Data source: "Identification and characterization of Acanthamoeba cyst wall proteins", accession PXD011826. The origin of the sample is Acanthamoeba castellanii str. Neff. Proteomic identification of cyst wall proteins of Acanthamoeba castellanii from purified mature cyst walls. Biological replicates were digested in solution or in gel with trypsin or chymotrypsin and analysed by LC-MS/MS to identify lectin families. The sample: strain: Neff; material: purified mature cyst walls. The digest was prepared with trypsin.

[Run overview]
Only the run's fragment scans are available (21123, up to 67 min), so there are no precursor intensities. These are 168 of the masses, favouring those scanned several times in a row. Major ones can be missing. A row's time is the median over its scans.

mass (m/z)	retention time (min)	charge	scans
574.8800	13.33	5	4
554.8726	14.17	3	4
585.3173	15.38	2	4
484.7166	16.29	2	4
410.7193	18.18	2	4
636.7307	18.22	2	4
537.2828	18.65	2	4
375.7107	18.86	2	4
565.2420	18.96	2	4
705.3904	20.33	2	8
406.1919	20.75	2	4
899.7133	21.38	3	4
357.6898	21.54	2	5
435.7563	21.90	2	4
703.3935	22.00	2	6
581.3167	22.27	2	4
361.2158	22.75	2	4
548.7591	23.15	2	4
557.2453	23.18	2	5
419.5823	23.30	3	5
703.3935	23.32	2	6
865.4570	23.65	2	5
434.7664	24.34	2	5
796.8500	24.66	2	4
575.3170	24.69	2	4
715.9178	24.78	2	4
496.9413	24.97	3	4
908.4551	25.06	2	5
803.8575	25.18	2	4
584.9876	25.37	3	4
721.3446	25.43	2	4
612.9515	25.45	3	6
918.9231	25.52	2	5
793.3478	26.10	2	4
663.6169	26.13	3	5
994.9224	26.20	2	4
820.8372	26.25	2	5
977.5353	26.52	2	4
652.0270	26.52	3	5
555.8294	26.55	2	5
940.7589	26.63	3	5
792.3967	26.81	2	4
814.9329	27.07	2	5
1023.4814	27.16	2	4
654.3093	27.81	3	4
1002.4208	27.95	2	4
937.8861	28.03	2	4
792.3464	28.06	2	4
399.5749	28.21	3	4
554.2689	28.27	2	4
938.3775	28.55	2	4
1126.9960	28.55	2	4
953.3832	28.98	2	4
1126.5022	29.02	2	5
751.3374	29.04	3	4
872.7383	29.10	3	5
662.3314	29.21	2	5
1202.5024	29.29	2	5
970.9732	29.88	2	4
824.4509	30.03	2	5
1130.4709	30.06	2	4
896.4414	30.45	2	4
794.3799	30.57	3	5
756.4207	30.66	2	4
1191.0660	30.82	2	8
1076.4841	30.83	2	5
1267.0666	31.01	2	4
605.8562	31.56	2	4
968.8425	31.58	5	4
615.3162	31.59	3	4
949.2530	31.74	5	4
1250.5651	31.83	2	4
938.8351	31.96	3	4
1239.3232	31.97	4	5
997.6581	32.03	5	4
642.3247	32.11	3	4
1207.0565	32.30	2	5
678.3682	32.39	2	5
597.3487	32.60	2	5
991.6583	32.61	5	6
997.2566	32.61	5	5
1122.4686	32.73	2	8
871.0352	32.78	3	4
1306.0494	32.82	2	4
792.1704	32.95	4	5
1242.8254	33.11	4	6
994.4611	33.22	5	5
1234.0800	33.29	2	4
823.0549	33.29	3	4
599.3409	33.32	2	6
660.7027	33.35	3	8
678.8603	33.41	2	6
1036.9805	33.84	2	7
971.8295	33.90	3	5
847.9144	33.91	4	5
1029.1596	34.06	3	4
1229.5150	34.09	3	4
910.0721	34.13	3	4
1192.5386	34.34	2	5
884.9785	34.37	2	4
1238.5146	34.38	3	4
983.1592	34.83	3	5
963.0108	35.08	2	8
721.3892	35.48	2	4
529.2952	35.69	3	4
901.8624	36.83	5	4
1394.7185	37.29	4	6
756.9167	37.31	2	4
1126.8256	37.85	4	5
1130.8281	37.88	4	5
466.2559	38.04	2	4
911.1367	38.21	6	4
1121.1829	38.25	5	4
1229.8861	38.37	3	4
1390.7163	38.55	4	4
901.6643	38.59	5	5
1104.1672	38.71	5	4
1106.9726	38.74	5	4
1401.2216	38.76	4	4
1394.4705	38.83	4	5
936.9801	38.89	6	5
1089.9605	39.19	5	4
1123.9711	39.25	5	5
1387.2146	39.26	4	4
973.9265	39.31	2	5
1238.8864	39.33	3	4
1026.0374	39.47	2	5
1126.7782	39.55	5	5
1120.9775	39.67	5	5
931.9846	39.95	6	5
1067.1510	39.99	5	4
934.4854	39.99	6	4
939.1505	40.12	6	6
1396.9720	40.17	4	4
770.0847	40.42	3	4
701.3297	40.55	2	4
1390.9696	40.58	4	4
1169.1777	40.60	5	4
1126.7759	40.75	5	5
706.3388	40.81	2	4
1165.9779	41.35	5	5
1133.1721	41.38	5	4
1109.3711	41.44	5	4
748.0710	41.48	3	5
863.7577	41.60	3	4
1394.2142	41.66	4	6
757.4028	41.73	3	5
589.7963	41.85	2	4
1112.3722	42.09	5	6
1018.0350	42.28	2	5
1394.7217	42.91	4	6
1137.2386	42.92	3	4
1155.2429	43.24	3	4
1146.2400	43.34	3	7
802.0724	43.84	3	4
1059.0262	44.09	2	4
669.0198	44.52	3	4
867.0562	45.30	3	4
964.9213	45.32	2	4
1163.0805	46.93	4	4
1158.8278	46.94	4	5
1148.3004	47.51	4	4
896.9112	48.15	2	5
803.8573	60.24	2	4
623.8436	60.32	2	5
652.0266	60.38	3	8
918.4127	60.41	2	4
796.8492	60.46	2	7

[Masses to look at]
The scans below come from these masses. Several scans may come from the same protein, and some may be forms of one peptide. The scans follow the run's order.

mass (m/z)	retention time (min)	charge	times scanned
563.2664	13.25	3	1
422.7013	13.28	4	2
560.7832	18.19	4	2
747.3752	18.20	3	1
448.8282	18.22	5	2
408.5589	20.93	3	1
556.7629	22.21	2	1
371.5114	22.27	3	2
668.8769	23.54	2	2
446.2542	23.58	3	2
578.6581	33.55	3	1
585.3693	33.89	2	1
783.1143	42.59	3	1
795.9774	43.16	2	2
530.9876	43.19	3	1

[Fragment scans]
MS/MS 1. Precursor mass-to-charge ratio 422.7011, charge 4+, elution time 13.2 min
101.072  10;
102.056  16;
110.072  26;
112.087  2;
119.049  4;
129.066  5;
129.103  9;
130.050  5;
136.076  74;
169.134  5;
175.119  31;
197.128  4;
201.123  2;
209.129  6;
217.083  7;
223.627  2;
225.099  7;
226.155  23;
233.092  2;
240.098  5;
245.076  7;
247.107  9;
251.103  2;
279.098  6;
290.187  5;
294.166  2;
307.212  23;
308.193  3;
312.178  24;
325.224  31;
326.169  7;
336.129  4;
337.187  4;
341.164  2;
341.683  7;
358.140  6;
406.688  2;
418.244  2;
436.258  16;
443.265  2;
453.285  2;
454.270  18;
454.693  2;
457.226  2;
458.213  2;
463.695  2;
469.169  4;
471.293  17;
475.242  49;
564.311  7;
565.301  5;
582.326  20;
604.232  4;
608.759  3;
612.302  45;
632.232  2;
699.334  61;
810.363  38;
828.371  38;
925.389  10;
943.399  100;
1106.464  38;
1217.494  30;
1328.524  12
First choice: KPVEQYDESHYHR
Conf.: near certain, 99%
From: Ribosomal protein S10p/S20e, putative (ACA1_034550, L8HBQ3)
Fragment annotation: [(175.119, "y1"), (312.178, "y2"), (475.242, "y3"), (612.302, "y4"), (699.334, "y5"), (828.371, "y6"), (943.399, "y7"), (1106.464, "y8"), (226.155, "b2"), (325.224, "b3"), (454.270, "b4"), (582.326, "b5"), (294.166, "y2-18"), (458.213, "y3-17"), (341.164, "y5-18^2"), (810.363, "y6-18"), (925.389, "y7-18"), (463.695, "y7-17^2"), (1217.494, "y9-17"), (608.759, "y9-18^2"), (209.129, "b2-17"), (307.212, "b3-18"), (308.193, "b3-17"), (436.258, "b4-18"), (564.311, "b5-18"), (565.301, "b5-17"), (169.134, "internal PV-28"), (197.128, "internal PV"), (217.083, "internal ES"), (225.099, "internal SH"), (245.076, "internal DE"), (251.103, "internal YD-28"), (279.098, "internal YD"), (326.169, "internal PVE"), (469.169, "internal DESH"), (101.072, "Imm-Q"), (102.056, "Imm-E"), (110.072, "Imm-H"), (112.087, "Imm-R-17"), (136.076, "Imm-Y")]

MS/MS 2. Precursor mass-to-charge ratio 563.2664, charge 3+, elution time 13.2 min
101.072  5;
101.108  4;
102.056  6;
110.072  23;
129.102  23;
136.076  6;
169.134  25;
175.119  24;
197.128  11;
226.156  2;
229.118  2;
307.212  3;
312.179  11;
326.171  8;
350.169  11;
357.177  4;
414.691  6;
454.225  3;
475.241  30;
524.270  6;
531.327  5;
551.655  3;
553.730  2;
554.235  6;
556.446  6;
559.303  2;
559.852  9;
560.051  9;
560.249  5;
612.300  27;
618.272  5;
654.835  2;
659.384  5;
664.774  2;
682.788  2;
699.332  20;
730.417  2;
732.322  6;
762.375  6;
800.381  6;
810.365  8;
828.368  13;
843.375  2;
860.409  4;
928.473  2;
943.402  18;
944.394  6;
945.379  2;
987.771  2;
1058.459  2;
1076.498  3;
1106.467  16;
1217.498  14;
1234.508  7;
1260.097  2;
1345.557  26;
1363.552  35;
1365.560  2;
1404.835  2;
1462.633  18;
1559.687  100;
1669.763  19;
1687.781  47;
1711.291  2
The same neutral mass as scan 1, in a different charge state and at about the same time. Shared peaks include scan 1's y1, y2, y3, y4, y5, y6, y7 and y8.
First choice: KPVEQYDESHYHR
Conf.: near certain, 99%
From: Ribosomal protein S10p/S20e, putative (ACA1_034550, L8HBQ3)
Fragment annotation: [(175.119, "y1"), (312.179, "y2"), (475.241, "y3"), (612.300, "y4"), (699.332, "y5"), (350.169, "y5^2"), (828.368, "y6"), (414.691, "y6^2"), (943.402, "y7"), (1106.467, "y8"), (553.730, "y8^2"), (1234.508, "y9"), (1363.552, "y10"), (1462.633, "y11"), (1559.687, "y12"), (226.156, "b2"), (860.409, "b7"), (1076.498, "b9"), (810.365, "y6-18"), (1217.498, "y9-17"), (1345.557, "y10-18"), (307.212, "b3-18"), (101.108, "a1"), (1687.781, "precursor"), (169.134, "internal PV-28"), (197.128, "internal PV"), (229.118, "internal VE"), (326.171, "internal PVE"), (357.177, "internal VEQ"), (732.322, "internal PVEQYD"), (101.072, "Imm-Q"), (102.056, "Imm-E"), (110.072, "Imm-H"), (136.076, "Imm-Y")]

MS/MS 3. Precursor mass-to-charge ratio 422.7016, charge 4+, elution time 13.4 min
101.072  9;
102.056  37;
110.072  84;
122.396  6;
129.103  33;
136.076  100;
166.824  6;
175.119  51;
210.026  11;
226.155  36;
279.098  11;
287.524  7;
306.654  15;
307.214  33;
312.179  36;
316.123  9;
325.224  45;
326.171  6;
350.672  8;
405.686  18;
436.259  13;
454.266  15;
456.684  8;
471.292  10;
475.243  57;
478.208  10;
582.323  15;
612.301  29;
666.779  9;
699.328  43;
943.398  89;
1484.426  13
The same neutral mass as scan 2, at another charge and at about the same time. Recurring here: that scan's b2, y1, y2, y3, y4, y5 and y7.
First choice: KPVEQYDESHYHR
Conf.: near certain, 99%
From: Ribosomal protein S10p/S20e, putative (ACA1_034550, L8HBQ3)
Fragment annotation: [(175.119, "y1"), (312.179, "y2"), (475.243, "y3"), (612.301, "y4"), (306.654, "y4^2"), (699.328, "y5"), (943.398, "y7"), (226.155, "b2"), (325.224, "b3"), (454.266, "b4"), (582.323, "b5"), (405.686, "y6-18^2"), (307.214, "b3-18"), (436.259, "b4-18"), (279.098, "internal YD"), (326.171, "internal PVE"), (101.072, "Imm-Q"), (102.056, "Imm-E"), (110.072, "Imm-H"), (136.076, "Imm-Y")]

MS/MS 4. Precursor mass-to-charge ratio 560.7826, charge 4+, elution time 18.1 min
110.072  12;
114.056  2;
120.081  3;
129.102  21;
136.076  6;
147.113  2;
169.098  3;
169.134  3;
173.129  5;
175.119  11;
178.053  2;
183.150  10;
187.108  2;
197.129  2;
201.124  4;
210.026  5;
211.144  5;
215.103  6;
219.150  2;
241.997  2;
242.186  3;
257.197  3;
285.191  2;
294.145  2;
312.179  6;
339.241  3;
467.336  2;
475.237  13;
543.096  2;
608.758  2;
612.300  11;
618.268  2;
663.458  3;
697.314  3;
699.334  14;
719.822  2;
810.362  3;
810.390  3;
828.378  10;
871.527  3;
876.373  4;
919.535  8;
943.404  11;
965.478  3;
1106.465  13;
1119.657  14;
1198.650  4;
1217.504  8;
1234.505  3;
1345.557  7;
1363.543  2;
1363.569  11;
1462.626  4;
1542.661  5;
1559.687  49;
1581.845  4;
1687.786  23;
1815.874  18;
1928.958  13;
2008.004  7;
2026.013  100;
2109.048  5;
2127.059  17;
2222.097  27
Relative to scan 2, the neutral mass is about 552.32 Da heavier. The peaks in common include scan 2's y4, y5, y6, y7, y8, y10, y11 and y12.
First choice: (ac)-ATPLKKPVEQYDESHYHR
Conf.: near certain, 99%
From: Ribosomal protein S10p/S20e, putative (ACA1_034550, L8HBQ3)
Fragment annotation: [(175.119, "y1"), (312.179, "y2"), (475.237, "y3"), (612.300, "y4"), (699.334, "y5"), (828.378, "y6"), (943.404, "y7"), (1106.465, "y8"), (1363.569, "y10"), (1462.626, "y11"), (1559.687, "y12"), (1687.786, "y13"), (1815.874, "y14"), (2026.013, "y16"), (2127.059, "y17"), (114.056, "b1"), (215.103, "b2"), (1928.958, "b16"), (810.362, "y6-18"), (1217.504, "y9-17"), (608.758, "y9-18^2"), (1345.557, "y10-18"), (1542.661, "y12-17"), (2008.004, "y16-18"), (2109.048, "y17-18"), (294.145, "b3-18"), (187.108, "a2"), (169.134, "internal PV-28"), (183.150, "internal PL-28"), (197.129, "internal PV"), (211.144, "internal PL"), (242.186, "internal LK"), (257.197, "internal KK"), (339.241, "internal PLK"), (467.336, "internal PLKK"), (663.458, "internal PLKKPV"), (110.072, "Imm-H"), (136.076, "Imm-Y")]

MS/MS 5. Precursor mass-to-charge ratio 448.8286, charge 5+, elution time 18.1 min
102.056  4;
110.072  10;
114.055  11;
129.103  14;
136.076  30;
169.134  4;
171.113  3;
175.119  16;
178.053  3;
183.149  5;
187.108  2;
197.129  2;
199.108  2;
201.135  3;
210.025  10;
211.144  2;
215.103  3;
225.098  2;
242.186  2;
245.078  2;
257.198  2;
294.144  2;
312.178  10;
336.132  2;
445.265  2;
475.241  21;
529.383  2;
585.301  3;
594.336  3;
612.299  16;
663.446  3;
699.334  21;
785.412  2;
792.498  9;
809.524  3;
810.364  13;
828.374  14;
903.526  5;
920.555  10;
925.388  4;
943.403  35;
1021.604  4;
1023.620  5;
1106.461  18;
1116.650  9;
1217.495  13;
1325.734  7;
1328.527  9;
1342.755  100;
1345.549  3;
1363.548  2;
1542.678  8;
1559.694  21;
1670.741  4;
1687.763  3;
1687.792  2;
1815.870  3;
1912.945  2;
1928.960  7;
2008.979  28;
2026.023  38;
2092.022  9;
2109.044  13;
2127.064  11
The same neutral mass as scan 4, in a different charge state and at about the same time. Recurring here: that scan's y7, y8, y10, y12, y13, y14, y16 and y17.
First choice: (ac)-ATPLKKPVEQYDESHYHR
Conf.: near certain, 99%
From: Ribosomal protein S10p/S20e, putative (ACA1_034550, L8HBQ3)
Fragment annotation: [(175.119, "y1"), (312.178, "y2"), (475.241, "y3"), (612.299, "y4"), (699.334, "y5"), (828.374, "y6"), (943.403, "y7"), (1106.461, "y8"), (1363.548, "y10"), (1559.694, "y12"), (1687.792, "y13"), (1815.870, "y14"), (2026.023, "y16"), (2127.064, "y17"), (114.055, "b1"), (215.103, "b2"), (1928.960, "b16"), (810.364, "y6-18"), (925.388, "y7-18"), (1217.495, "y9-17"), (1345.549, "y10-18"), (1542.678, "y12-17"), (1670.741, "y13-17"), (2008.979, "y16-17"), (2109.044, "y17-18"), (294.144, "b3-18"), (1116.650, "b10-18"), (187.108, "a2"), (169.134, "internal PV-28"), (171.113, "internal TP-28"), (183.149, "internal PL-28"), (197.129, "internal PV"), (199.108, "internal TP"), (211.144, "internal PL"), (225.098, "internal SH"), (242.186, "internal LK"), (245.078, "internal DE"), (257.198, "internal KK"), (102.056, "Imm-E"), (110.072, "Imm-H"), (136.076, "Imm-Y")]

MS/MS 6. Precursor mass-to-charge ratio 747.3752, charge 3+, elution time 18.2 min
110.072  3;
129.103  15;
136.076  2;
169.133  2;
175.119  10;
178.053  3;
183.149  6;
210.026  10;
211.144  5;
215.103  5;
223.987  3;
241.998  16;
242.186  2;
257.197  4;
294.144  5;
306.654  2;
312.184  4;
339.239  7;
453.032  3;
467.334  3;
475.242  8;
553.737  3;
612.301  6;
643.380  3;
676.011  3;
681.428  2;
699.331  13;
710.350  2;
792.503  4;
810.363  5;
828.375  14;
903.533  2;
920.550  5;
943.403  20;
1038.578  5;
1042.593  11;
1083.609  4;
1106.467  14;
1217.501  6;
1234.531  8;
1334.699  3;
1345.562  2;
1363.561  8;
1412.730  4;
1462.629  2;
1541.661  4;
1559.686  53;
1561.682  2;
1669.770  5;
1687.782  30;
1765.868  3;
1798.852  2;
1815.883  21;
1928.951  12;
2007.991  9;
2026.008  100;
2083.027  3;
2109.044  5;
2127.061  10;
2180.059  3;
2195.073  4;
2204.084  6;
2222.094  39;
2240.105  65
Same neutral mass as scan 4, at another charge and at about the same time. Shared peaks include scan 4's y8, y10, y11, y12, y13, y14, y16 and y17.
First choice: (ac)-ATPLKKPVEQYDESHYHR
Conf.: near certain, 99%
From: Ribosomal protein S10p/S20e, putative (ACA1_034550, L8HBQ3)
Fragment annotation: [(175.119, "y1"), (475.242, "y3"), (612.301, "y4"), (306.654, "y4^2"), (699.331, "y5"), (828.375, "y6"), (943.403, "y7"), (1106.467, "y8"), (553.737, "y8^2"), (1234.531, "y9"), (1363.561, "y10"), (1462.629, "y11"), (1559.686, "y12"), (1687.782, "y13"), (1815.883, "y14"), (2026.008, "y16"), (676.011, "y16^3"), (2127.061, "y17"), (215.103, "b2"), (681.428, "b6"), (1412.730, "b12"), (1765.868, "b15"), (1928.951, "b16"), (810.363, "y6-18"), (1217.501, "y9-17"), (1345.562, "y10-18"), (1541.661, "y12-18"), (1669.770, "y13-18"), (1798.852, "y14-17"), (2007.991, "y16-18"), (2109.044, "y17-18"), (294.144, "b3-18"), (2240.105, "precursor"), (183.149, "internal PL-28"), (211.144, "internal PL"), (242.186, "internal LK"), (257.197, "internal KK"), (339.239, "internal PLK"), (467.334, "internal PLKK"), (110.072, "Imm-H"), (136.076, "Imm-Y")]

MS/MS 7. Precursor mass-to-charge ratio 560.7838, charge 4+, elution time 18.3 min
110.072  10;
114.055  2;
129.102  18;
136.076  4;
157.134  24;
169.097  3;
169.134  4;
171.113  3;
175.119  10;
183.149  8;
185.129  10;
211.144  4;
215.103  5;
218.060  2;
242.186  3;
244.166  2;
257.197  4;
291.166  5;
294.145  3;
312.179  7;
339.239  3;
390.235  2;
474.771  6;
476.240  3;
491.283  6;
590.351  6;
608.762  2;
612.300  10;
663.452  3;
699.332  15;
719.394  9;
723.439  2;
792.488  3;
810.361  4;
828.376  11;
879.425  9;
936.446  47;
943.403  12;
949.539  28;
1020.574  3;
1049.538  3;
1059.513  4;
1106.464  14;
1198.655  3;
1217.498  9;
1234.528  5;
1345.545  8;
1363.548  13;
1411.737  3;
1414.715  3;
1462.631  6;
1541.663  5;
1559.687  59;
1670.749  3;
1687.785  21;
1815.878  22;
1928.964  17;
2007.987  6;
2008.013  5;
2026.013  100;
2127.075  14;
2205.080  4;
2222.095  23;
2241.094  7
Same neutral mass as scan 5, at another charge and at about the same time. The peaks in common include scan 5's y6, y7, y8, y12, y13, y14, y16 and y17.
First choice: (ac)-ATPLKKPVEQYDESHYHR
Conf.: near certain, 99%
From: Ribosomal protein S10p/S20e, putative (ACA1_034550, L8HBQ3)
Fragment annotation: [(175.119, "y1"), (312.179, "y2"), (612.300, "y4"), (699.332, "y5"), (828.376, "y6"), (943.403, "y7"), (1106.464, "y8"), (1234.528, "y9"), (1462.631, "y11"), (1559.687, "y12"), (1687.785, "y13"), (1815.878, "y14"), (2026.013, "y16"), (2127.075, "y17"), (114.055, "b1"), (215.103, "b2"), (810.361, "y6-18"), (1217.498, "y9-17"), (608.762, "y9-18^2"), (1345.545, "y10-18"), (1670.749, "y13-17"), (2008.013, "y16-18"), (294.145, "b3-18"), (183.149, "internal PL-28"), (211.144, "internal PL"), (242.186, "internal LK"), (257.197, "internal KK"), (339.239, "internal PLK"), (663.452, "internal PLKKPV"), (110.072, "Imm-H"), (136.076, "Imm-Y")]

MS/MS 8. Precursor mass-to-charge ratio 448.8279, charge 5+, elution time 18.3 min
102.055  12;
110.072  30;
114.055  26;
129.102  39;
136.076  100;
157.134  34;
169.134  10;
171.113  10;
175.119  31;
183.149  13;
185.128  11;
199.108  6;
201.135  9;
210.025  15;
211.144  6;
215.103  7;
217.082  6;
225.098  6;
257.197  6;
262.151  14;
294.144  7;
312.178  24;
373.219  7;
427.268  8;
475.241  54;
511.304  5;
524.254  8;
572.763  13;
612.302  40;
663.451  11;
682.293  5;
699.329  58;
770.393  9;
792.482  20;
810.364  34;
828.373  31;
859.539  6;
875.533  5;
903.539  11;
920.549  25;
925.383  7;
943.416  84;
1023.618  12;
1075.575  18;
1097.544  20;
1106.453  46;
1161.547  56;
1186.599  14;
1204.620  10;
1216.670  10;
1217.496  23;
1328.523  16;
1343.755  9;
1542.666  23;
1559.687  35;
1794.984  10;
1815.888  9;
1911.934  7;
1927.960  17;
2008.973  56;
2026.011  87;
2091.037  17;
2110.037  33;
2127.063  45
Same neutral mass as scan 6, in a different charge state and at about the same time. Recurring here: that scan's y5, y6, y7, y8, y12, y14, y16 and y17.
First choice: (ac)-ATPLKKPVEQYDESHYHR
Conf.: near certain, 99%
From: Ribosomal protein S10p/S20e, putative (ACA1_034550, L8HBQ3)
Fragment annotation: [(175.119, "y1"), (312.178, "y2"), (475.241, "y3"), (612.302, "y4"), (699.329, "y5"), (828.373, "y6"), (943.416, "y7"), (1106.453, "y8"), (682.293, "y10^2"), (1559.687, "y12"), (1815.888, "y14"), (2026.011, "y16"), (2127.063, "y17"), (114.055, "b1"), (215.103, "b2"), (810.364, "y6-18"), (925.383, "y7-18"), (1217.496, "y9-17"), (1542.666, "y12-17"), (2008.973, "y16-17"), (2110.037, "y17-17"), (294.144, "b3-18"), (859.539, "b8-18"), (1911.934, "b16-17"), (171.113, "internal TP-28"), (183.149, "internal PL-28"), (199.108, "internal TP"), (211.144, "internal PL"), (217.082, "internal ES"), (225.098, "internal SH"), (257.197, "internal KK"), (102.055, "Imm-E"), (110.072, "Imm-H"), (136.076, "Imm-Y")]

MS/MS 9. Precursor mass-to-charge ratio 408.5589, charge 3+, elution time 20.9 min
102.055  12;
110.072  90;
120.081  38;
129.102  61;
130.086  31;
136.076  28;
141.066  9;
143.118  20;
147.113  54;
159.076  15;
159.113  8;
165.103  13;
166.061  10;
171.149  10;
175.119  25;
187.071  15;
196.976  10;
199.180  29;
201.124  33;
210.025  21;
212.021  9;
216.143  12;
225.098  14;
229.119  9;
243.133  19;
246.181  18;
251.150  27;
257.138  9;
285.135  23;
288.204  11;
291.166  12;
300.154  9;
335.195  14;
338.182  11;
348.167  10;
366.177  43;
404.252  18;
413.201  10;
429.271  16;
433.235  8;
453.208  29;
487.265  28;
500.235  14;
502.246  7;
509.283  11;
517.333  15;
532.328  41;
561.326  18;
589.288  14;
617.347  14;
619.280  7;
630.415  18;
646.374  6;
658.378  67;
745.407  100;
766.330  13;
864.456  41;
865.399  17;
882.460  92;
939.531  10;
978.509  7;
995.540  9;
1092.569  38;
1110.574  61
First choice: IDLHSPSEVVK
Conf.: near certain, 99%
From: Ribosomal protein S10p/S20e, putative (ACA1_034550, L8HBQ3)
Fragment annotation: [(147.113, "y1"), (246.181, "y2"), (561.326, "y5"), (658.378, "y6"), (745.407, "y7"), (882.460, "y8"), (995.540, "y9"), (1110.574, "y10"), (229.119, "b2"), (129.102, "y1-18"), (130.086, "y1-17"), (864.456, "y8-18"), (1092.569, "y10-18"), (201.124, "a2"), (225.098, "internal HS"), (251.150, "internal LH"), (338.182, "internal LHS"), (366.177, "internal DLH"), (413.201, "internal PSEV"), (453.208, "internal DLHS"), (102.055, "Imm-E"), (110.072, "Imm-H")]

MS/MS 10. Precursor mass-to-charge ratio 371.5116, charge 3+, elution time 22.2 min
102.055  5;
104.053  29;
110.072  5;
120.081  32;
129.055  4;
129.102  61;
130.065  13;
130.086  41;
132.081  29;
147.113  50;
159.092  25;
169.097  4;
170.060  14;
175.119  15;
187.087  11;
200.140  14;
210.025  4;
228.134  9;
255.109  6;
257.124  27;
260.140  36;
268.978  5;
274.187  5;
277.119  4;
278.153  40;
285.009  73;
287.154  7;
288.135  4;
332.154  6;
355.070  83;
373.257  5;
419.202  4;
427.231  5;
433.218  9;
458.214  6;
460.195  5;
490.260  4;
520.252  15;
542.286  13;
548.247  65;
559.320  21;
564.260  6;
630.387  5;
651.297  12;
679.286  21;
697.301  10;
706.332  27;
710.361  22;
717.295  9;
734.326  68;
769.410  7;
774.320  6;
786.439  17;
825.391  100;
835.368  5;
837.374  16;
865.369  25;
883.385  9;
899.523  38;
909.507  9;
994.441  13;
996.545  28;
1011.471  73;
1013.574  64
First choice: TWDRFEMK
Conf.: near certain, 99%
From: Ribosomal protein S10p/S20e, putative (ACA1_034550, L8HBQ3)
Fragment annotation: [(147.113, "y1"), (278.153, "y2"), (710.361, "y5"), (825.391, "y6"), (1011.471, "y7"), (288.135, "b2"), (706.332, "b5"), (835.368, "b6"), (129.102, "y1-18"), (130.086, "y1-17"), (994.441, "y7-17"), (260.140, "a2"), (419.202, "internal DRF"), (433.218, "internal RFE"), (458.214, "internal WDR"), (548.247, "internal DRFE"), (564.260, "internal RFEM"), (102.055, "Imm-E"), (104.053, "Imm-M"), (120.081, "Imm-F"), (159.092, "Imm-W")]

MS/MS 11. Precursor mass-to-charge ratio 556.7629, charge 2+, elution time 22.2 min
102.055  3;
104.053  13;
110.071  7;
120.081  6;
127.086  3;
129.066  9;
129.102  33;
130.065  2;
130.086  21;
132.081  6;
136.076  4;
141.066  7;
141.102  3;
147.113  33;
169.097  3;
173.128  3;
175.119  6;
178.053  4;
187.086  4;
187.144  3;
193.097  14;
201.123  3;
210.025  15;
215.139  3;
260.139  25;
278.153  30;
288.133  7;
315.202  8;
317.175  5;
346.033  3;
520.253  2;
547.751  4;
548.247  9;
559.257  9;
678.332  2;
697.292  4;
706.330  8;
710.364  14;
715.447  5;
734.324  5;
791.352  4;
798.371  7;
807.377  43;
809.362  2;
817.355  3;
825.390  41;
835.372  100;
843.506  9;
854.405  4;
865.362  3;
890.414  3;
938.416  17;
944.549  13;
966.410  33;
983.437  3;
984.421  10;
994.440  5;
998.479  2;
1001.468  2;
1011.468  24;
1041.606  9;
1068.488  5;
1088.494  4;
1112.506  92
Same neutral mass as scan 10, at another charge and at about the same time. Shared peaks include that scan's b2, b5, b6, y1, y2, y5, y6 and y7.
First choice: TWDRFEMK
Conf.: near certain, 99%
From: Ribosomal protein S10p/S20e, putative (ACA1_034550, L8HBQ3)
Fragment annotation: [(147.113, "y1"), (278.153, "y2"), (710.364, "y5"), (825.390, "y6"), (1011.468, "y7"), (288.133, "b2"), (559.257, "b4"), (706.330, "b5"), (835.372, "b6"), (966.410, "b7"), (129.102, "y1-18"), (130.086, "y1-17"), (807.377, "y6-18"), (994.440, "y7-17"), (817.355, "b6-18"), (260.139, "a2"), (678.332, "a5"), (938.416, "a7"), (547.751, "precursor-18^2"), (548.247, "precursor-17^2"), (102.055, "Imm-E"), (104.053, "Imm-M"), (120.081, "Imm-F")]
Likely co-fragmented peptide: APTGANTVLLR, 2+, precursor 556.82. Ions: b2 169.097, y1 175.119, y6 715.447, y8 843.506, y9 944.549, y10 1041.606

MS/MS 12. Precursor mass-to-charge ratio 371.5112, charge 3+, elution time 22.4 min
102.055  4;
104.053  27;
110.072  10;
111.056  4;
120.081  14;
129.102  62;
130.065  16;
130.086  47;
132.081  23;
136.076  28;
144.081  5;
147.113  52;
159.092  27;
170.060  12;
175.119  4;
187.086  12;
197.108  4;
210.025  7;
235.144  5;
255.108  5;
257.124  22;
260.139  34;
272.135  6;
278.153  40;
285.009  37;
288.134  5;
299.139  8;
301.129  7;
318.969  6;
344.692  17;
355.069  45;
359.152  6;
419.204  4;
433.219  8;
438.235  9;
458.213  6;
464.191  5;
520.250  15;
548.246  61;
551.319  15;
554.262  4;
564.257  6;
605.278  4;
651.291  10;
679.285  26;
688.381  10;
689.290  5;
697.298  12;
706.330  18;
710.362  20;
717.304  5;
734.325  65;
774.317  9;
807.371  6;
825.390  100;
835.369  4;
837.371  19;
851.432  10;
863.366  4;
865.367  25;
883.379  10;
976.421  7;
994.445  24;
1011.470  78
Same neutral mass as scan 11, at another charge and at about the same time. The peaks in common include that scan's b2, b5, b6, y1, y2, y5, y6 and y7.
First choice: TWDRFEMK
Conf.: near certain, 99%
From: Ribosomal protein S10p/S20e, putative (ACA1_034550, L8HBQ3)
Fragment annotation: [(147.113, "y1"), (278.153, "y2"), (554.262, "y4"), (710.362, "y5"), (825.390, "y6"), (1011.470, "y7"), (288.134, "b2"), (706.330, "b5"), (835.369, "b6"), (129.102, "y1-18"), (130.086, "y1-17"), (807.371, "y6-18"), (994.445, "y7-17"), (260.139, "a2"), (272.135, "internal DR"), (419.204, "internal DRF"), (433.219, "internal RFE"), (458.213, "internal WDR"), (548.246, "internal DRFE"), (564.257, "internal RFEM"), (605.278, "internal WDRF"), (102.055, "Imm-E"), (104.053, "Imm-M"), (120.081, "Imm-F"), (159.092, "Imm-W")]

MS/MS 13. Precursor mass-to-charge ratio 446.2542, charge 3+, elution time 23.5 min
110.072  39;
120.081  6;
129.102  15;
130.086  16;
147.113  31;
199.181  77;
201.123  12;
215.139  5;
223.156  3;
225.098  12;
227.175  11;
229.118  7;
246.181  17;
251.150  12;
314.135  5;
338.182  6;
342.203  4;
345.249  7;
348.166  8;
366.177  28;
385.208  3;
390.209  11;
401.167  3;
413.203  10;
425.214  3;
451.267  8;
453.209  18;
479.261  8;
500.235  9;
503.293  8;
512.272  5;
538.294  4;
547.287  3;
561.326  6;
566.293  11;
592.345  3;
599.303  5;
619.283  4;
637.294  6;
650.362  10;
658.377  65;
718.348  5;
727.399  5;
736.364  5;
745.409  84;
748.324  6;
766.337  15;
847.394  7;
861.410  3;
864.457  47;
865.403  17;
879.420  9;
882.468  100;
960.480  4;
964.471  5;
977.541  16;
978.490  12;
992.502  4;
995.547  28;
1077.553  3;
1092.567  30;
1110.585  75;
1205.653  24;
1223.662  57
Against scan 9, this peptide measures about 113.09 Da heavier. Shared peaks include scan 9's y1, y2, y5, y6, y7, y8, y9 and y10. Moved by the same mass: that scan's b2 to 342.203 (b3 here).
First choice: LIDLHSPSEVVK
Conf.: near certain, 99%
From: Ribosomal protein S10p/S20e, putative (ACA1_034550, L8HBQ3)
Fragment annotation: [(147.113, "y1"), (246.181, "y2"), (345.249, "y3"), (561.326, "y5"), (658.377, "y6"), (745.409, "y7"), (882.468, "y8"), (995.547, "y9"), (1110.585, "y10"), (1223.662, "y11"), (227.175, "b2"), (342.203, "b3"), (592.345, "b5"), (992.502, "b9"), (129.102, "y1-18"), (130.086, "y1-17"), (727.399, "y7-18"), (864.457, "y8-18"), (977.541, "y9-18"), (1092.567, "y10-18"), (1205.653, "y11-18"), (199.181, "a2"), (201.123, "internal ID-28"), (223.156, "internal LH-28"), (225.098, "internal HS"), (229.118, "internal ID"), (251.150, "internal LH"), (314.135, "internal PSE"), (338.182, "internal LHS"), (366.177, "internal DLH"), (401.167, "internal SPSE"), (413.203, "internal PSEV"), (453.209, "internal DLHS"), (479.261, "internal IDLH"), (512.272, "internal PSEVV"), (110.072, "Imm-H")]

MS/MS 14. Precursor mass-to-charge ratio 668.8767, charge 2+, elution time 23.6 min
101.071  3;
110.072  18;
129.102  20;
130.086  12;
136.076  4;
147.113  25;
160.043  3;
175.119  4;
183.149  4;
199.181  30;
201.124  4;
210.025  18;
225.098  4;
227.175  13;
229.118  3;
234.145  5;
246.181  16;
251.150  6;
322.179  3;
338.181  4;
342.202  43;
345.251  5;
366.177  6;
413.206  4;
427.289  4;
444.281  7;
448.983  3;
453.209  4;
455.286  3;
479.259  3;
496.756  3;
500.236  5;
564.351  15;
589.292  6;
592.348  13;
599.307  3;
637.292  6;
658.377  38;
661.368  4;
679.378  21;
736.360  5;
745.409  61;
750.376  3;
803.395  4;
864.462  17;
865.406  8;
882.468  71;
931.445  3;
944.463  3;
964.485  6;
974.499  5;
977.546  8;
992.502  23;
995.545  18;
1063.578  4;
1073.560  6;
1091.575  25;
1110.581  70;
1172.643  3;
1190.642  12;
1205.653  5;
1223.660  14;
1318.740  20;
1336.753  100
The same neutral mass as scan 13, in a different charge state and at about the same time. Shared peaks include scan 13's y2, y3, y6, y7, y8, y9, y10 and y11.
First choice: LIDLHSPSEVVK
Conf.: near certain, 99%
From: Ribosomal protein S10p/S20e, putative (ACA1_034550, L8HBQ3)
Fragment annotation: [(147.113, "y1"), (246.181, "y2"), (345.251, "y3"), (658.377, "y6"), (745.409, "y7"), (882.468, "y8"), (995.545, "y9"), (1110.581, "y10"), (1223.660, "y11"), (227.175, "b2"), (342.202, "b3"), (455.286, "b4"), (592.348, "b5"), (679.378, "b6"), (992.502, "b9"), (496.756, "b9^2"), (1091.575, "b10"), (1190.642, "b11"), (129.102, "y1-18"), (130.086, "y1-17"), (864.462, "y8-18"), (977.546, "y9-18"), (1205.653, "y11-18"), (661.368, "b6-18"), (974.499, "b9-18"), (1073.560, "b10-18"), (199.181, "a2"), (427.289, "a4"), (564.351, "a5"), (1063.578, "a10"), (1336.753, "precursor"), (201.124, "internal ID-28"), (225.098, "internal HS"), (229.118, "internal ID"), (251.150, "internal LH"), (338.181, "internal LHS"), (366.177, "internal DLH"), (413.206, "internal PSEV"), (453.209, "internal DLHS"), (479.259, "internal IDLH"), (110.072, "Imm-H")]

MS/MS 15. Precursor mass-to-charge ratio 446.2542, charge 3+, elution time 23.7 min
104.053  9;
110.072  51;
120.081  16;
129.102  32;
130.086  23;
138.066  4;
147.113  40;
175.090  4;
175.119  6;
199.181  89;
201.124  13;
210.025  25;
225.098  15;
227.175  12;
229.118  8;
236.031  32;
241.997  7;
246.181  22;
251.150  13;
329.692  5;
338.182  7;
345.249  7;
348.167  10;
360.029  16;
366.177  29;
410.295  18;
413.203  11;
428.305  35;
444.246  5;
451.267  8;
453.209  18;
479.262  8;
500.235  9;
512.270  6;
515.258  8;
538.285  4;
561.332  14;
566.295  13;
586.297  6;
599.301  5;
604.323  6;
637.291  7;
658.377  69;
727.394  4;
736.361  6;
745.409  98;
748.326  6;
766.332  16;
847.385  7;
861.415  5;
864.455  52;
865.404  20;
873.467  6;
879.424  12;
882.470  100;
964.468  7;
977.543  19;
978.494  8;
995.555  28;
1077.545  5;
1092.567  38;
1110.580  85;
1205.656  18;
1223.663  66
Same precursor as scan 13 and at about the same time. Shared peaks include scan 13's y2, y3, y6, y7, y8, y9, y10 and y11.
First choice: LIDLHSPSEVVK
Conf.: near certain, 99%
From: Ribosomal protein S10p/S20e, putative (ACA1_034550, L8HBQ3)
Fragment annotation: [(147.113, "y1"), (246.181, "y2"), (345.249, "y3"), (658.377, "y6"), (329.692, "y6^2"), (745.409, "y7"), (882.470, "y8"), (995.555, "y9"), (1110.580, "y10"), (1223.663, "y11"), (227.175, "b2"), (129.102, "y1-18"), (130.086, "y1-17"), (727.394, "y7-18"), (864.455, "y8-18"), (977.543, "y9-18"), (1092.567, "y10-18"), (1205.656, "y11-18"), (199.181, "a2"), (201.124, "internal ID-28"), (225.098, "internal HS"), (229.118, "internal ID"), (251.150, "internal LH"), (338.182, "internal LHS"), (366.177, "internal DLH"), (413.203, "internal PSEV"), (453.209, "internal DLHS"), (479.262, "internal IDLH"), (512.270, "internal PSEVV"), (110.072, "Imm-H")]

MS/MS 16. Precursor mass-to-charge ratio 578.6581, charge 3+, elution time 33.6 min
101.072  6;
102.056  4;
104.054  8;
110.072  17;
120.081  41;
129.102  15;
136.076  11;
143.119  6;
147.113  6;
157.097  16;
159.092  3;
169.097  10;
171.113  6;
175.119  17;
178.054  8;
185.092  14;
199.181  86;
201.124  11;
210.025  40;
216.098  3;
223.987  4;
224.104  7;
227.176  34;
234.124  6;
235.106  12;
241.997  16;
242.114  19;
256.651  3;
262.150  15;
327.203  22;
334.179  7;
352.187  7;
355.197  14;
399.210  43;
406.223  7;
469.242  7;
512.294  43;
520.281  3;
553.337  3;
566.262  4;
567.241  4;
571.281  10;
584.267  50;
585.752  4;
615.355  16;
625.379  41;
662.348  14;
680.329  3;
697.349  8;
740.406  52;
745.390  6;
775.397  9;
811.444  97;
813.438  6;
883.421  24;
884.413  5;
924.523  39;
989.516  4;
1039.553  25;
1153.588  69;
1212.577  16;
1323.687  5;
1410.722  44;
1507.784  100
First choice: LIPSGINDIADIIHSR
Conf.: near certain, 99%
From: HEAT repeat domain containing protein (ACA1_062590, L8GWY7)
Fragment annotation: [(175.119, "y1"), (262.150, "y2"), (399.210, "y3"), (512.294, "y4"), (256.651, "y4^2"), (625.379, "y5"), (740.406, "y6"), (811.444, "y7"), (406.223, "y7^2"), (924.523, "y8"), (1039.553, "y9"), (520.281, "y9^2"), (1153.588, "y10"), (1323.687, "y12"), (662.348, "y12^2"), (1410.722, "y13"), (1507.784, "y14"), (227.176, "b2"), (697.349, "y13-17^2"), (745.390, "y14-18^2"), (199.181, "a2"), (143.119, "internal GI-28"), (157.097, "internal PS-28"), (171.113, "internal GI"), (185.092, "internal PS"), (224.104, "internal PSG-18"), (242.114, "internal PSG"), (355.197, "internal IPSG"), (469.242, "internal PSGIN"), (584.267, "internal PSGIND"), (110.072, "Imm-H")]

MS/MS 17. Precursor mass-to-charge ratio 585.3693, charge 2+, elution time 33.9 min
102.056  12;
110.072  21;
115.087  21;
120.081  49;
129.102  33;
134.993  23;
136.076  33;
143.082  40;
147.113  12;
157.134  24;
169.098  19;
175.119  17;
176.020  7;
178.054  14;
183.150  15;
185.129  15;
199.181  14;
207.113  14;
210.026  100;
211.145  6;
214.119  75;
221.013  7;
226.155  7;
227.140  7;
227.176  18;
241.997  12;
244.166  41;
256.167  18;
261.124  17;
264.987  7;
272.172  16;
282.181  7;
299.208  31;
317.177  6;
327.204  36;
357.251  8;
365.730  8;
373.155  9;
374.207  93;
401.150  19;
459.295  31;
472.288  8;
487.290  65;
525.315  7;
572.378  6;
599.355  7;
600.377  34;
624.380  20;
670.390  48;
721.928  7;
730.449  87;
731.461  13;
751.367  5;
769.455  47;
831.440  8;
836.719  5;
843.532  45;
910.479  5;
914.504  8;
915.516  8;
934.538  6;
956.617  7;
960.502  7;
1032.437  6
First choice: AAAILPYLIPK
Conf.: near certain, 99%
From: HEAT repeat domain containing protein (ACA1_062590, L8GWY7)
Fragment annotation: [(147.113, "y1"), (244.166, "y2"), (357.251, "y3"), (730.449, "y6"), (365.730, "y6^2"), (843.532, "y7"), (956.617, "y8"), (143.082, "b2"), (214.119, "b3"), (327.204, "b4"), (129.102, "y1-18"), (226.155, "y2-18"), (227.140, "y2-17"), (115.087, "a2"), (299.208, "a4"), (256.167, "internal AAI"), (374.207, "internal LPY"), (487.290, "internal ILPY"), (136.076, "Imm-Y")]

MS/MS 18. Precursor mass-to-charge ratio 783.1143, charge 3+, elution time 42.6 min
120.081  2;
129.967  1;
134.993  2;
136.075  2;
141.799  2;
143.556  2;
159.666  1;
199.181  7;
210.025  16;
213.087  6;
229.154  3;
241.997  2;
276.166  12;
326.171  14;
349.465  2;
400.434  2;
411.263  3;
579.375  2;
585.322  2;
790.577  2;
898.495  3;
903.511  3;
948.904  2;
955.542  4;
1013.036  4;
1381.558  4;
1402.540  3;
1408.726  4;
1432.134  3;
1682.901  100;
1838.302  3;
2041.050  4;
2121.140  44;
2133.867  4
First choice: ILPDIIPILEEGLRSPLSDTR
Conf.: toss-up, 60%
From: HEAT repeat domain containing protein (ACA1_062590, L8GWY7), if the peptide is right
Fragment annotation: [(276.166, "y2"), (1682.901, "y15"), (898.495, "y16^2"), (2121.140, "y19"), (199.181, "a2"), (213.087, "internal PD"), (326.171, "internal LPD")]

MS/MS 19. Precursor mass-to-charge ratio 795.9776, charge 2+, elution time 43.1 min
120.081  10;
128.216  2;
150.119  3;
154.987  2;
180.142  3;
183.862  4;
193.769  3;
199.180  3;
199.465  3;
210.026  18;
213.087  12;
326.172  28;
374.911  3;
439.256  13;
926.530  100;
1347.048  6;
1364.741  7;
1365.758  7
First choice: ILPDIIPILEEGLR
Conf.: toss-up, 60%
From: HEAT repeat domain containing protein (ACA1_062590, L8GWY7), if the peptide is right
Fragment annotation: [(926.530, "y8"), (439.256, "b4"), (199.180, "a2"), (213.087, "internal PD"), (326.172, "internal LPD")]

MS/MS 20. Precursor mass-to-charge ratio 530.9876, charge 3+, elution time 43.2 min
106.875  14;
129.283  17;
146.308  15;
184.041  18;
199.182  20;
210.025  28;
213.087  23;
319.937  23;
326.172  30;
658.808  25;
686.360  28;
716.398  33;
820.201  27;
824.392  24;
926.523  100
First choice: ILPDIIPILEEGLR
Conf.: toss-up, 60%
From: HEAT repeat domain containing protein (ACA1_062590, L8GWY7), if the peptide is right
Fragment annotation: [(716.398, "y6"), (926.523, "y8"), (199.182, "a2"), (326.172, "internal LPD")]

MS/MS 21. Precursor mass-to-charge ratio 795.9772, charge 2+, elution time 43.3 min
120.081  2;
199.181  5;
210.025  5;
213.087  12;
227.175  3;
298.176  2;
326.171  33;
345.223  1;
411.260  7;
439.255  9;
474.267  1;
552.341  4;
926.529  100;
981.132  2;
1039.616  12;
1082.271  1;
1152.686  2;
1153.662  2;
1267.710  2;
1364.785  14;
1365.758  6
First choice: ILPDIIPILEEGLR
Conf.: near certain, 99%
From: HEAT repeat domain containing protein (ACA1_062590, L8GWY7)
Fragment annotation: [(345.223, "y3"), (474.267, "y4"), (926.529, "y8"), (1039.616, "y9"), (1152.686, "y10"), (1267.710, "y11"), (1364.785, "y12"), (227.175, "b2"), (439.255, "b4"), (552.341, "b5"), (199.181, "a2"), (411.260, "a4"), (213.087, "internal PD"), (326.171, "internal LPD")]

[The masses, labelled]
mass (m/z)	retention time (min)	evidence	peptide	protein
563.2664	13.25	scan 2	KPVEQYDESHYHR	Ribosomal protein S10p/S20e, putative (L8HBQ3)
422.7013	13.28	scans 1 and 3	KPVEQYDESHYHR	Ribosomal protein S10p/S20e, putative (L8HBQ3)
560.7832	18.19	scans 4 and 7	(ac)-ATPLKKPVEQYDESHYHR	Ribosomal protein S10p/S20e, putative (L8HBQ3)
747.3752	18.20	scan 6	(ac)-ATPLKKPVEQYDESHYHR	Ribosomal protein S10p/S20e, putative (L8HBQ3)
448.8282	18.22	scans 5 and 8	(ac)-ATPLKKPVEQYDESHYHR	Ribosomal protein S10p/S20e, putative (L8HBQ3)
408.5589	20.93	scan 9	IDLHSPSEVVK	Ribosomal protein S10p/S20e, putative (L8HBQ3)
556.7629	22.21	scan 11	TWDRFEMK	Ribosomal protein S10p/S20e, putative (L8HBQ3)
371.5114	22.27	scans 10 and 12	TWDRFEMK	Ribosomal protein S10p/S20e, putative (L8HBQ3)
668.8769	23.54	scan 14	LIDLHSPSEVVK	Ribosomal protein S10p/S20e, putative (L8HBQ3)
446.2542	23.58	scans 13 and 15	LIDLHSPSEVVK	Ribosomal protein S10p/S20e, putative (L8HBQ3)
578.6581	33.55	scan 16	LIPSGINDIADIIHSR	HEAT repeat domain containing protein (L8GWY7)
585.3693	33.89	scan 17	AAAILPYLIPK	HEAT repeat domain containing protein (L8GWY7)
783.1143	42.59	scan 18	ILPDIIPILEEGLRSPLSDTR (uncertain)	HEAT repeat domain containing protein (L8GWY7), if the peptide is right
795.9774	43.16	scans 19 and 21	ILPDIIPILEEGLR	HEAT repeat domain containing protein (L8GWY7)
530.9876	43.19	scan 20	ILPDIIPILEEGLR (uncertain)	HEAT repeat domain containing protein (L8GWY7), if the peptide is right

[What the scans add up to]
- Scans 1, 2, 3, 4, 5, 6, 7, 8, 9, 10, 11, 12, 13, 14 and 15: 5 peptides of Ribosomal protein S10p/S20e, putative (ACA1_034550, L8HBQ3). These scans cover residues 2-19, 76-83 and 88-99 of its 120 residues.
- Scans 16, 17 and 21: 3 peptides of HEAT repeat domain containing protein (ACA1_062590, L8GWY7). These scans cover residues 1088-1103, 2127-2140 and 2245-2255 of its 2852 residues. Scans 18, 19 and 20 may belong here too.